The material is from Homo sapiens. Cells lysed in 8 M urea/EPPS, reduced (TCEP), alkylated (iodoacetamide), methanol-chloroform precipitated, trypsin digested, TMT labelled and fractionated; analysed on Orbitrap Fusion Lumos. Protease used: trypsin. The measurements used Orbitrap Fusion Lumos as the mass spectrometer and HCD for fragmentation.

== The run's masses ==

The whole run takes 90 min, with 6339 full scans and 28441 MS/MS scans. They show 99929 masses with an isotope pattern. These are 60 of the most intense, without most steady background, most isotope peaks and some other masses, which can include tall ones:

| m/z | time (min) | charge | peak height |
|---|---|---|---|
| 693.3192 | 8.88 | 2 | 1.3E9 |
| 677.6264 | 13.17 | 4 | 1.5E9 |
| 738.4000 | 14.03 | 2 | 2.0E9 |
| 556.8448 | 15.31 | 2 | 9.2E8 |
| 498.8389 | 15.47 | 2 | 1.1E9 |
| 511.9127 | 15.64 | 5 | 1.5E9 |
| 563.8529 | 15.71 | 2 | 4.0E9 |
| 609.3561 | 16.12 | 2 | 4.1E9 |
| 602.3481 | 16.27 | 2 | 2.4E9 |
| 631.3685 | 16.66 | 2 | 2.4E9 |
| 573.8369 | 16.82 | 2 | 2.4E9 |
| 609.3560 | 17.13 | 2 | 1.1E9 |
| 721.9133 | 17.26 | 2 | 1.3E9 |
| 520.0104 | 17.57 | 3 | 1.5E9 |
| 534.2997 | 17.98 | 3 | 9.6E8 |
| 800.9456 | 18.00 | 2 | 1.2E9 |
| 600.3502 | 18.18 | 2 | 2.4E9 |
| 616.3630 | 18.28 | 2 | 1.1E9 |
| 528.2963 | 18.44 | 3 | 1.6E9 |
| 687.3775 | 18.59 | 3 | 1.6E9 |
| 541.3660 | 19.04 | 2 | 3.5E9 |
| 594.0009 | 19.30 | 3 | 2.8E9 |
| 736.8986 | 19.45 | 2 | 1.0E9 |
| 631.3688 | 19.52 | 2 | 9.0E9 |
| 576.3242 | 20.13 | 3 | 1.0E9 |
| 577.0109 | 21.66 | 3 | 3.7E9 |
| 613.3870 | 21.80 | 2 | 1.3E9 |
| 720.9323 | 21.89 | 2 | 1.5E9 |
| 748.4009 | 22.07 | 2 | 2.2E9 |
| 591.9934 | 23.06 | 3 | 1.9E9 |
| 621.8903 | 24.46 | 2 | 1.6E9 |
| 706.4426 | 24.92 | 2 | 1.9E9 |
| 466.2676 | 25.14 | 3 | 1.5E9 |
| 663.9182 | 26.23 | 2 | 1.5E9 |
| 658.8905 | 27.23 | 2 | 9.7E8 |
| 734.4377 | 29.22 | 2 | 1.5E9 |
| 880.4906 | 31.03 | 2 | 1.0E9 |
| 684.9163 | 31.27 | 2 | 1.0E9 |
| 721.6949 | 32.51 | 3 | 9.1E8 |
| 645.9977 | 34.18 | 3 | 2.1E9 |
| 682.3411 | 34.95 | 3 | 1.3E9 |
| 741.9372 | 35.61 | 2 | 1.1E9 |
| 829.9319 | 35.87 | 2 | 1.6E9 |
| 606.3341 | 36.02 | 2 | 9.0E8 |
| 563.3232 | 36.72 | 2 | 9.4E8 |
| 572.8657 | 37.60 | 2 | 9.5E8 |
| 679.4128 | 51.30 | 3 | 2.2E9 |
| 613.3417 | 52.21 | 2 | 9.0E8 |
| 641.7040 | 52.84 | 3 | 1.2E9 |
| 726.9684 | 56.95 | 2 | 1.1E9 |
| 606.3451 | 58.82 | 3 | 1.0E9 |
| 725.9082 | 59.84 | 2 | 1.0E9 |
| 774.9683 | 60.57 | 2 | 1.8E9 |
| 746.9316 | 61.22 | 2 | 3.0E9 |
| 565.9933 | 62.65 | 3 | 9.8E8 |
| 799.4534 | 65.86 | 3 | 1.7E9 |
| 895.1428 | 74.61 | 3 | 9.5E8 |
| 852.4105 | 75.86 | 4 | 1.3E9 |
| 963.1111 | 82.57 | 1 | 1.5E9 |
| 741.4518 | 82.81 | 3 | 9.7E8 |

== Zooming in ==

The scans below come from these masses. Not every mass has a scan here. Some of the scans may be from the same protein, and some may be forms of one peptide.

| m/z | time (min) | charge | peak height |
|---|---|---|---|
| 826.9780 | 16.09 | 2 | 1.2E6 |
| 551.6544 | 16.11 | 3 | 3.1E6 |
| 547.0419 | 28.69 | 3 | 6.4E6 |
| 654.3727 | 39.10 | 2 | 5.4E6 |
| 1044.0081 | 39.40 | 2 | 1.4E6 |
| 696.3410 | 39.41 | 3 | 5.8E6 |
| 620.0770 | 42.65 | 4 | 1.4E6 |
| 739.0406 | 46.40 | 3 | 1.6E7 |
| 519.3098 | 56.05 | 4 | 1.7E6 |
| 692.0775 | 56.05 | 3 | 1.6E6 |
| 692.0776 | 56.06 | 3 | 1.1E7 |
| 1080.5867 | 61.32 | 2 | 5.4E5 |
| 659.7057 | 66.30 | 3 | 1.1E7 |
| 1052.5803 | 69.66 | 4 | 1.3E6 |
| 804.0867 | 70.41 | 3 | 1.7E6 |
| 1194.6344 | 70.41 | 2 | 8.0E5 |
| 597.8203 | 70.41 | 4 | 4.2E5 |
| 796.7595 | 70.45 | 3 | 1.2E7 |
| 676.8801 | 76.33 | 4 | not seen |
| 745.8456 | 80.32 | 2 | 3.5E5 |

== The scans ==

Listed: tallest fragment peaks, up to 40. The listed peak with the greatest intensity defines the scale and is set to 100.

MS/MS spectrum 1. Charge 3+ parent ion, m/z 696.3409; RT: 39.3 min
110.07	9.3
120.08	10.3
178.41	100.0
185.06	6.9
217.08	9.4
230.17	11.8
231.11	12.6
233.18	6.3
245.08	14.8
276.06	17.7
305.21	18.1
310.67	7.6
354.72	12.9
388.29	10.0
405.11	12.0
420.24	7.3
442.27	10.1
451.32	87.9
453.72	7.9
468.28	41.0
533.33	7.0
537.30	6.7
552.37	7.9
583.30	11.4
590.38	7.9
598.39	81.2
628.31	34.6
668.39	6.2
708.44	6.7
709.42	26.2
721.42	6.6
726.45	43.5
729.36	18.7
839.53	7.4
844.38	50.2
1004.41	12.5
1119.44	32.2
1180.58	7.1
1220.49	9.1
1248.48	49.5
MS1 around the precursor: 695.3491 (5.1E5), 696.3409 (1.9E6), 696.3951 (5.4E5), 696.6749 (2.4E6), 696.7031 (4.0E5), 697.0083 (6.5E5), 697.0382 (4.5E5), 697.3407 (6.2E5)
Fragment matches:
| m/z | ion |
|---|---|
| 451.32 | y1+ +K[TMTpro] |
| 598.39 | y2+ +F |
| 726.45 | y3+ +Q |
| 839.53 | y4+ +I |
| 468.28 | b1+ +[TMTpro]-Y |
| 628.31 | b2+ +C[Carbamidomethyl] |
| 729.36 | b3+ +T |
| 844.38 | b4+ +D |
| 1004.41 | b5+ +C[Carbamidomethyl] |
| 1119.44 | b6+ +D |
| 1248.48 | b7+ +E |
| 708.44 | y3-H2O+ |
| 709.42 | y3-NH3+ |
| 1220.49 | a7+ |
| 217.08 | int TD |
| 245.08 | int DE |
| 276.06 | int DC[Carbamidomethyl] |
| 405.11 | int C[Carbamidomethyl]DE |
| 120.08 | Imm-F |
| 305.21 | tag ion |
Best match: [TMTpro]-YC[Carbamidomethyl]TDC[Carbamidomethyl]DEIQFK[TMTpro] (confidence 99%)
From: E3 SUMO-protein ligase PIAS1 (PIAS1, O75925)

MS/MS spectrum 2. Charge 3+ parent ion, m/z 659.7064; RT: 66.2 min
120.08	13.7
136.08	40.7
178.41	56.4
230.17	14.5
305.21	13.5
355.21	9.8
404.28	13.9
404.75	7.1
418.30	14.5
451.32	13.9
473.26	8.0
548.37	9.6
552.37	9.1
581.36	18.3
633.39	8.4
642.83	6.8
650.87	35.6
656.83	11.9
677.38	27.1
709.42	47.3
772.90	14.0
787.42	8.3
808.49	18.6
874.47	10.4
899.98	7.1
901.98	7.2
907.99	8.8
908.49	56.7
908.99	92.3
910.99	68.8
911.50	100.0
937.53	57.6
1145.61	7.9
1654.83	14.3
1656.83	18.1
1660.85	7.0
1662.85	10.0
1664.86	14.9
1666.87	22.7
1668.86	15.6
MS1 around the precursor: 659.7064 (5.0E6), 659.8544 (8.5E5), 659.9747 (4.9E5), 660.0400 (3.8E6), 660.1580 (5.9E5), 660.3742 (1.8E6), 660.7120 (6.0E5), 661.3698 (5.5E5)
Fragment matches:
| m/z | ion |
|---|---|
| 451.32 | y1+ +K[TMTpro] |
| 552.37 | y2+ +T |
| 473.26 | y5++ +E[Cation:Na]EI |
| 650.87 | y8++ +LLE |
| 787.42 | y11++ +GTD |
| 404.28 | b1+ +[TMTpro]-V |
| 677.38 | b4+ +GTD |
| 305.21 | tag ion |
Best match: [TMTpro]-VGTDLLEEEITK[TMTpro] with a sodium ion in place of a proton (+21.982 Da) (unlocalised) (confidence 40%); or none of these (confidence 60%)
From: Elongation factor 1-delta (EEF1D, P29692), if the peptide is right

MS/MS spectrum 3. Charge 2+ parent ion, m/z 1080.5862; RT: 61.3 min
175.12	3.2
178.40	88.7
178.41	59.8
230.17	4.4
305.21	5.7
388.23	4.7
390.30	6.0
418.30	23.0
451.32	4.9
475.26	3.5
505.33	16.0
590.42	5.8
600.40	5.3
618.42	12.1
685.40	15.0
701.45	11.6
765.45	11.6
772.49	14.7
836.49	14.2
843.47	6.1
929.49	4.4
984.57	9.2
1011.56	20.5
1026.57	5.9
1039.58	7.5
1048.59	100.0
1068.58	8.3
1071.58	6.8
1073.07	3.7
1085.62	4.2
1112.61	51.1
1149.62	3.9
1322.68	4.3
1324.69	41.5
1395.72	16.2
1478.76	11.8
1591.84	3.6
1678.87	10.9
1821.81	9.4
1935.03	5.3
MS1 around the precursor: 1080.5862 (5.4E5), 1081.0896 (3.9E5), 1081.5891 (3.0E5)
Fragment matches:
| m/z | ion |
|---|---|
| 175.12 | y1+ +R |
| 388.23 | y4+ +GVG |
| 475.26 | y5+ +S |
| 685.40 | y7+ +PL |
| 843.47 | y9+ +GT |
| 1011.56 | y11+ +PA |
| 1112.61 | y12+ +T |
| 1324.69 | y14+ +PD |
| 1395.72 | y15+ +A |
| 418.30 | b1+ +[TMTpro]-L |
| 505.33 | b2+ +S |
| 618.42 | b3+ +L |
| 765.45 | b4+ +M[Oxidation] |
| 836.49 | b5+ +A |
| 1149.62 | b8+ +PDT |
| 1478.76 | y16-CH4SO+ |
| 1591.84 | y17-CH4SO+ |
| 1678.87 | y18-CH4SO+ |
| 600.40 | b3-H2O+ |
| 701.45 | b4-CH4SO+ |
| 772.49 | b5-CH4SO+ |
| 984.57 | b7-CH4SO+ |
| 1085.62 | b8-CH4SO+ |
| 390.30 | a1+ |
| 590.42 | a3+ |
| 1048.59 | precursor-CH4SO++ |
| 1071.58 | precursor-H2O++ |
| 305.21 | tag ion |
Best match: [TMTpro]-LSLM[Oxidation]APDTPAGTPLSGVGR (confidence 99%)
From: Bromodomain and PHD finger-containing protein 3 (BRPF3, Q9ULD4)

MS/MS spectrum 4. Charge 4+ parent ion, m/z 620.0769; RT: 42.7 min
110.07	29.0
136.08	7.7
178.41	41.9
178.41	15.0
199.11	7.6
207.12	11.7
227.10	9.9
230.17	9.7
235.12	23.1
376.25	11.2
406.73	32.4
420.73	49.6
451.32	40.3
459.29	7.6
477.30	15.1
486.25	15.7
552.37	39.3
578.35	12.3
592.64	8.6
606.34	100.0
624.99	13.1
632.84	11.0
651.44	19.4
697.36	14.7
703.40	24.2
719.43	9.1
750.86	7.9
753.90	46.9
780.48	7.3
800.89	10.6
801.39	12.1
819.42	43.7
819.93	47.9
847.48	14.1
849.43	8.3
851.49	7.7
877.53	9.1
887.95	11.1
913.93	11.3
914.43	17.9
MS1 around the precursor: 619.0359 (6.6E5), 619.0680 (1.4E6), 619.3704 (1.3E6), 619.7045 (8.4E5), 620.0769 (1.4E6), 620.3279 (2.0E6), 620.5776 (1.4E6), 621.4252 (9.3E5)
Fragment matches: -
Best match: none found

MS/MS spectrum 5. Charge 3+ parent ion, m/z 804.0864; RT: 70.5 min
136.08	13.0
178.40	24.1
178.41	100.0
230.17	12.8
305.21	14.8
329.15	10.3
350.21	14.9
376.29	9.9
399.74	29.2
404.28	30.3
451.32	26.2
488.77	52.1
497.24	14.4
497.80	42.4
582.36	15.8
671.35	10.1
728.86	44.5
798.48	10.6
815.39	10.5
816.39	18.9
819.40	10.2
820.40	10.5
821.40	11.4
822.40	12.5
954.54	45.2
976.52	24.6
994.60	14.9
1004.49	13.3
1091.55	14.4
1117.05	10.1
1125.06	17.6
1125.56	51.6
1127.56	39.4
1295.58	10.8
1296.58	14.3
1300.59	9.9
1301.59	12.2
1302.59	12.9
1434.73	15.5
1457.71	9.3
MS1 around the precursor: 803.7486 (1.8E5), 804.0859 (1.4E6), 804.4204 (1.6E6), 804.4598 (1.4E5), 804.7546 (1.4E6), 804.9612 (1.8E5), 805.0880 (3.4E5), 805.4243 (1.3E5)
Fragment matches: -
Best match: no reliable match

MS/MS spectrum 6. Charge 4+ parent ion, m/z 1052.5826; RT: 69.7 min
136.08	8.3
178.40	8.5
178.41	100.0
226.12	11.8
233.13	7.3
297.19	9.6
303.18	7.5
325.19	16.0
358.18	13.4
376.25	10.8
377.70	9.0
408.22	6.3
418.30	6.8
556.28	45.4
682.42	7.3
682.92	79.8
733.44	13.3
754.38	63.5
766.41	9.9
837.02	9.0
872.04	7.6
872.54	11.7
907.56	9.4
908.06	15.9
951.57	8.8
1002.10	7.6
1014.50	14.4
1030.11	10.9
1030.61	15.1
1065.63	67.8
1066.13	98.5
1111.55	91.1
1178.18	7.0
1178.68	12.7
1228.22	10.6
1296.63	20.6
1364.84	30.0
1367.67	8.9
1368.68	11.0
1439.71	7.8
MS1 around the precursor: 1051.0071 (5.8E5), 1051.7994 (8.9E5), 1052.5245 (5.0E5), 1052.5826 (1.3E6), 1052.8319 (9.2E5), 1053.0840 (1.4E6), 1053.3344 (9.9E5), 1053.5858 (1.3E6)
Fragment matches:
| m/z | ion |
|---|---|
| 303.18 | y2+ +QR |
| 754.38 | y6+ |
| 377.70 | y6++ |
| 1014.50 | y8+ +PY |
| 1111.55 | y9+ +P |
| 556.28 | y9++ |
| 1296.63 | y11+ +GQ |
| 1367.67 | y12+ +A |
| 418.30 | b1+ +[TMTpro]-L |
| 733.44 | b4+ +TVD |
| 1364.84 | b8+ |
| 682.92 | b8++ |
| 872.04 | b12++ |
| 907.56 | b13++ +A |
| 1030.11 | b16++ +STG |
| 1065.63 | b17++ +A |
| 1178.18 | b20++ +PGA |
| 226.12 | int QP |
| 325.19 | int PGAV |
| 358.18 | int PPY |
| 136.08 | Imm-Y |
| 872.54 | b12++ isotope |
| 908.06 | b13++ isotope |
| 1030.61 | b16++ isotope |
| 1066.13 | b17++ isotope |
| 1178.68 | b20++ isotope |
| 1368.68 | y12+ isotope |
Best match: [TMTpro]-LTVDGAAK[TMTpro]PPLAASTGAPGAVTTLAAGQPPYPPQEQR (confidence 90%)
From: LIM domain-containing protein 1 (LIMD1, Q9UGP4)

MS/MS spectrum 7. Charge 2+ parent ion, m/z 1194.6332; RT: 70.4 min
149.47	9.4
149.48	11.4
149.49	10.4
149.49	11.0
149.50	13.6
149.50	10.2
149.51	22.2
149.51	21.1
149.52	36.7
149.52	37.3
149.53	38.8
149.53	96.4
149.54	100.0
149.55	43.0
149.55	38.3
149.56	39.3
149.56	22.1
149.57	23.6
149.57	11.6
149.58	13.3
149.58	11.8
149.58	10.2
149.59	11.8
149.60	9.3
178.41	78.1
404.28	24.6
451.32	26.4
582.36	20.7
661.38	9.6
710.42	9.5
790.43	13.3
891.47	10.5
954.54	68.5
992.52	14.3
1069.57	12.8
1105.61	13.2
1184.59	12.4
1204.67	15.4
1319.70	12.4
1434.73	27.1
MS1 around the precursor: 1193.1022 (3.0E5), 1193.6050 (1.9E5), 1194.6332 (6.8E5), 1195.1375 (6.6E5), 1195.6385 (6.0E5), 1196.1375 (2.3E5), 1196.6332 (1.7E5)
Fragment matches:
| m/z | ion |
|---|---|
| 451.32 | y1+ +K[TMTpro] |
| 582.36 | y2+ +M |
| 710.42 | y3+ +Q |
| 954.54 | y5+ +PF |
| 1069.57 | y6+ +D |
| 1184.59 | y7+ +D |
| 404.28 | b1+ +[TMTpro]-V |
| 661.38 | b3+ +QE |
| 790.43 | b4+ +E |
| 891.47 | b5+ +T |
| 992.52 | b6+ +T |
| 1105.61 | b7+ +L |
| 1204.67 | b8+ +V |
| 1319.70 | b9+ +D |
| 1434.73 | b10+ +D |
Best match: [TMTpro]-VQEETTLVDDPFQMK[TMTpro] (confidence 99%)
From: Splicing factor C9orf78 (C9orf78, Q9NZ63)

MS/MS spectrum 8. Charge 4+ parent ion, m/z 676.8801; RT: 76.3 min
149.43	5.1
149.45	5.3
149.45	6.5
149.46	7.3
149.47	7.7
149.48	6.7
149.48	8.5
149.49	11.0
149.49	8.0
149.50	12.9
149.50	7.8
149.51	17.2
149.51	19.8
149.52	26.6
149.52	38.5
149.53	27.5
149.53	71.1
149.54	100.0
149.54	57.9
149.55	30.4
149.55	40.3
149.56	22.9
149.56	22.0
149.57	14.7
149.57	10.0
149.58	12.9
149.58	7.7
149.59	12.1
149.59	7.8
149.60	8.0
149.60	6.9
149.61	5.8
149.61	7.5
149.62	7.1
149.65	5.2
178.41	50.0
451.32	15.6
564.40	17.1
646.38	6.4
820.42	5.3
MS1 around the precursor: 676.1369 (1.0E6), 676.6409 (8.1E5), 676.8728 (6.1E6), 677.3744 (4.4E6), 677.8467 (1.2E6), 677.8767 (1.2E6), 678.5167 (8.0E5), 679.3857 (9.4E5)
Fragment matches:
| m/z | ion |
|---|---|
| 451.32 | y1+ +K[TMTpro] |
| 564.40 | y2+ +L |
| 646.38 | b3+ +[TMTpro]-NLN |
| 820.42 | b12++ |
Best match: [TMTpro]-NLNLNDESQHGLLM[Oxidation]QLLK[TMTpro] (confidence 60%); or none of these (confidence 40%)
From: Exportin-7 (XPO7, Q9UIA9), if the peptide is right

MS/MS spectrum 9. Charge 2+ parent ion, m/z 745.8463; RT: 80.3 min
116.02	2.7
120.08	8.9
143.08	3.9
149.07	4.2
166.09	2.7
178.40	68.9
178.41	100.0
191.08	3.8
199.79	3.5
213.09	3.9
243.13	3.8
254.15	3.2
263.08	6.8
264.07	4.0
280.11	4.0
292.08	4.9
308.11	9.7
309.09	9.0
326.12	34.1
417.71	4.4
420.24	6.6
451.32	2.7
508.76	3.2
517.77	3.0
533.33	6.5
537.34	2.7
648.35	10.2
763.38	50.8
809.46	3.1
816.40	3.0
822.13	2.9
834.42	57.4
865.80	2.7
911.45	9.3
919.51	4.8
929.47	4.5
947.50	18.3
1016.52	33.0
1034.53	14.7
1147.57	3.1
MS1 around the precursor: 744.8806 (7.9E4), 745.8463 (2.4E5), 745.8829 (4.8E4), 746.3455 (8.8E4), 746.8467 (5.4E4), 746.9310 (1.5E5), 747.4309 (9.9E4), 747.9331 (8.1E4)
Fragment matches:
| m/z | ion |
|---|---|
| 166.09 | y1+ +F |
| 326.12 | y2+ +C[Carbamidomethyl] |
| 420.24 | b1+ +[TMTpro]-D |
| 533.33 | b2+ +L |
| 648.35 | b3+ +D |
| 763.38 | b4+ +D |
| 834.42 | b5+ +A |
| 947.50 | b6+ +L |
| 1034.53 | b7+ +S |
| 308.11 | y2-H2O+ |
| 816.40 | b5-H2O+ |
| 1016.52 | b7-H2O+ |
| 1147.57 | b8-H2O+ |
| 919.51 | a6+ |
| 292.08 | int MC[Carbamidomethyl] |
| 120.08 | Imm-F |
Best match: [TMTpro]-DLDDALSMC[Carbamidomethyl]F (confidence 99%)
From: Pescadillo homolog (PES1, O00541)

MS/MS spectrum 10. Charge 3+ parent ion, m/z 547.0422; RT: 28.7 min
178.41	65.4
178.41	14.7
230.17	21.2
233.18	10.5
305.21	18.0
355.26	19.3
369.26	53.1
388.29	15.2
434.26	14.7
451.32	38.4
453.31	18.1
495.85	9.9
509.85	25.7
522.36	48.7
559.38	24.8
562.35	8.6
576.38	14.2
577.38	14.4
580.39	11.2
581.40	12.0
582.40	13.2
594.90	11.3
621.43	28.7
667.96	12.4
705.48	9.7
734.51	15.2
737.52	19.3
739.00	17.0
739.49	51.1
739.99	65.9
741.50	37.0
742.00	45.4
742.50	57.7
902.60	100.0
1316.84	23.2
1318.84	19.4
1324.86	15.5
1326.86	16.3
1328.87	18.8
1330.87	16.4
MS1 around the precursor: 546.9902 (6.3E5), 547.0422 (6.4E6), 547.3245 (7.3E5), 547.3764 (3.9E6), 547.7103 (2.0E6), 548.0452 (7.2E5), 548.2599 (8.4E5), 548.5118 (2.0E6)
Fragment matches:
| m/z | ion |
|---|---|
| 451.32 | y1+ +K[TMTpro] |
| 522.36 | y2+ +A |
| 621.43 | y3+ +V |
| 734.51 | y4+ +L |
| 902.60 | y6+ +PA |
| 737.52 | b1+ +[TMTpro]-K[TMTpro] |
| 369.26 | b1++ |
| 453.31 | b3++ +PA |
| 509.85 | b4++ +L |
| 559.38 | b5++ +V |
| 594.90 | b6++ +A |
| 305.21 | tag ion |
Best match: [TMTpro]-K[TMTpro]PALVAK[TMTpro] (confidence 99%)
From: Elongation factor 1-delta (EEF1D, P29692) (or a close relative)

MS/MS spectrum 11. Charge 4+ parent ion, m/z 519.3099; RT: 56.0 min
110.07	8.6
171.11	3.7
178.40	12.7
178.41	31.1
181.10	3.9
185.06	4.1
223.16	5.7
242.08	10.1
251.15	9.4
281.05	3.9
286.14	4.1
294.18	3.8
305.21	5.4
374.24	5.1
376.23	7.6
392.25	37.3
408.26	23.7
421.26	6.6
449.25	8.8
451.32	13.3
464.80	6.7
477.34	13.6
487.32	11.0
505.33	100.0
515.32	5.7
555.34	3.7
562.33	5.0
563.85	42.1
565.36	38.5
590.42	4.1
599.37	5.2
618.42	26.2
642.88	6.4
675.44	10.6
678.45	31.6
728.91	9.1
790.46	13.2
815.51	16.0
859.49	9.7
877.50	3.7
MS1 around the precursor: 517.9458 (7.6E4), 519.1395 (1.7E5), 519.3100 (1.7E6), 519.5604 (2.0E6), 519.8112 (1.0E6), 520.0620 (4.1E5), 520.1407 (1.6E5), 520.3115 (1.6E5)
Fragment matches:
| m/z | ion |
|---|---|
| 451.32 | y1+ +K[TMTpro] |
| 565.36 | y2+ +N |
| 678.45 | y3+ +L |
| 815.51 | y4+ +H |
| 408.26 | y4++ |
| 464.80 | y5++ +L |
| 515.32 | y6++ +T |
| 563.85 | y7++ +P |
| 376.23 | y7+++ |
| 599.37 | y8++ +A |
| 642.88 | y9++ +S |
| 728.91 | y11++ +GD |
| 392.25 | b1+ +[TMTpro]-S |
| 505.33 | b2+ +L |
| 618.42 | b3+ +L |
| 675.44 | b4+ +G |
| 790.46 | b5+ +D |
| 877.50 | b6+ +S |
| 555.34 | y7-NH3++ |
| 487.32 | b2-H2O+ |
| 859.49 | b6-H2O+ |
| 477.34 | a2+ |
| 590.42 | a3+ |
| 171.11 | int LG |
| 223.16 | int LH-CO |
| 251.15 | int LH |
| 286.14 | int LGD |
| 449.25 | int PTLH |
| 562.33 | int PTLHL |
| 110.07 | Imm-H |
| 305.21 | tag ion |
Best match: [TMTpro]-SLLGDSAPTLHLNK[TMTpro] (confidence 99%)
From: Arf-GAP domain and FG repeat-containing protein 1 (AGFG1, P52594)

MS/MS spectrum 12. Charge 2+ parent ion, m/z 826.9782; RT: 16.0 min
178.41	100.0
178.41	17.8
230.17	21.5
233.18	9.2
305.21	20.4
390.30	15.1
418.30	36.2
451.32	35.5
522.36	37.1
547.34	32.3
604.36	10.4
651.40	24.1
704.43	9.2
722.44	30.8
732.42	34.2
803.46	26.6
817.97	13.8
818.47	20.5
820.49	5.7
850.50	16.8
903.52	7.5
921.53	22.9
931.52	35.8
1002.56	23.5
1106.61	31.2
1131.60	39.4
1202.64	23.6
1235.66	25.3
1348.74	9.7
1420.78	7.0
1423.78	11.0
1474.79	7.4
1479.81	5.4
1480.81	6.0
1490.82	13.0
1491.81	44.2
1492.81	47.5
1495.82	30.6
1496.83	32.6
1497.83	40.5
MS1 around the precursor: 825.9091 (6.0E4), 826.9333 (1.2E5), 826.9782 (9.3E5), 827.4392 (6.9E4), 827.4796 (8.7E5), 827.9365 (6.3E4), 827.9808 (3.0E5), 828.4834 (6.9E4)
Fragment matches:
| m/z | ion |
|---|---|
| 451.32 | y1+ +K[TMTpro] |
| 522.36 | y2+ +A |
| 651.40 | y3+ +E |
| 722.44 | y4+ +A |
| 850.50 | y5+ +Q |
| 921.53 | y6+ +A |
| 1106.61 | y8+ +GQ |
| 1235.66 | y9+ +E |
| 418.30 | b1+ +[TMTpro]-L |
| 547.34 | b2+ +E |
| 604.36 | b3+ +G |
| 732.42 | b4+ +Q |
| 803.46 | b5+ +A |
| 931.52 | b6+ +Q |
| 1002.56 | b7+ +A |
| 1131.60 | b8+ +E |
| 1202.64 | b9+ +A |
| 704.43 | y4-H2O+ |
| 903.52 | y6-H2O+ |
| 390.30 | a1+ |
| 817.97 | precursor-H2O++ |
| 818.47 | precursor-NH3++ |
| 305.21 | tag ion |
Best match: [TMTpro]-LEGQAQAEAK[TMTpro] (confidence 99%)
From: Pescadillo homolog (PES1, O00541)

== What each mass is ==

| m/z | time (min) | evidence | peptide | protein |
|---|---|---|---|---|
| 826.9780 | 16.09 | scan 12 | [TMTpro]-LEGQAQAEAK[TMTpro] | PES1 |
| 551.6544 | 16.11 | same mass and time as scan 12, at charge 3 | [TMTpro]-LEGQAQAEAK[TMTpro] | PES1 |
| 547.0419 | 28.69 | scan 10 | [TMTpro]-K[TMTpro]PALVAK[TMTpro] | EEF1D (or a close relative) |
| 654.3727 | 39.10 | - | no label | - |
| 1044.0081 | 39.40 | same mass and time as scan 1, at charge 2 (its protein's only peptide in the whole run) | [TMTpro]-YC[Carbamidomethyl]TDC[Carbamidomethyl]DEIQFK[TMTpro] | PIAS1 (rests on one peptide) |
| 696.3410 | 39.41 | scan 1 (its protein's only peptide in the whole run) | [TMTpro]-YC[Carbamidomethyl]TDC[Carbamidomethyl]DEIQFK[TMTpro] | PIAS1 (rests on one peptide) |
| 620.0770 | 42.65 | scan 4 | no label | - |
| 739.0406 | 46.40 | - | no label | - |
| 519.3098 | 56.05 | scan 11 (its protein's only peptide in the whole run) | [TMTpro]-SLLGDSAPTLHLNK[TMTpro] | AGFG1 (rests on one peptide) |
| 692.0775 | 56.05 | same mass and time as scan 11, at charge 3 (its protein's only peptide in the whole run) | [TMTpro]-SLLGDSAPTLHLNK[TMTpro] | AGFG1 (rests on one peptide) |
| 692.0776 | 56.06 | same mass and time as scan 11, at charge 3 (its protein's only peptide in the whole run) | [TMTpro]-SLLGDSAPTLHLNK[TMTpro] | AGFG1 (rests on one peptide) |
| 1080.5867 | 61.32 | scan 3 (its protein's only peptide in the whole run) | [TMTpro]-LSLM[Oxidation]APDTPAGTPLSGVGR | BRPF3 (rests on one peptide) |
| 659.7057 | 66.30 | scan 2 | [TMTpro]-VGTDLLEEEITK[TMTpro] with a sodium ion in place of a proton (+21.982 Da) (unlocalised) (only a guess) | EEF1D, if the peptide is right |
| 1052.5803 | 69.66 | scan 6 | [TMTpro]-LTVDGAAK[TMTpro]PPLAASTGAPGAVTTLAAGQPPYPPQEQR | LIMD1 |
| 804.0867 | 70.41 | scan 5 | no label | - |
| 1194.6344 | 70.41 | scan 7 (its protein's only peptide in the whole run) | [TMTpro]-VQEETTLVDDPFQMK[TMTpro] | C9orf78 (rests on one peptide) |
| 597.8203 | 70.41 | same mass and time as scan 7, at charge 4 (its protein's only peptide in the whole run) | [TMTpro]-VQEETTLVDDPFQMK[TMTpro] | C9orf78 (rests on one peptide) |
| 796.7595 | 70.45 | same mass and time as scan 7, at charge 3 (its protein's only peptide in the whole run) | [TMTpro]-VQEETTLVDDPFQMK[TMTpro] | C9orf78 (rests on one peptide) |
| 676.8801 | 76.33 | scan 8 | [TMTpro]-NLNLNDESQHGLLM[Oxidation]QLLK[TMTpro] (uncertain) | XPO7, if the peptide is right |
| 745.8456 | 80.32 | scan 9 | [TMTpro]-DLDDALSMC[Carbamidomethyl]F | PES1 |

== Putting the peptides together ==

- Scans 9 and 12: 2 peptides of Pescadillo homolog (PES1, O00541). These scans cover residues 133-142 and 250-259 of its 588 residues.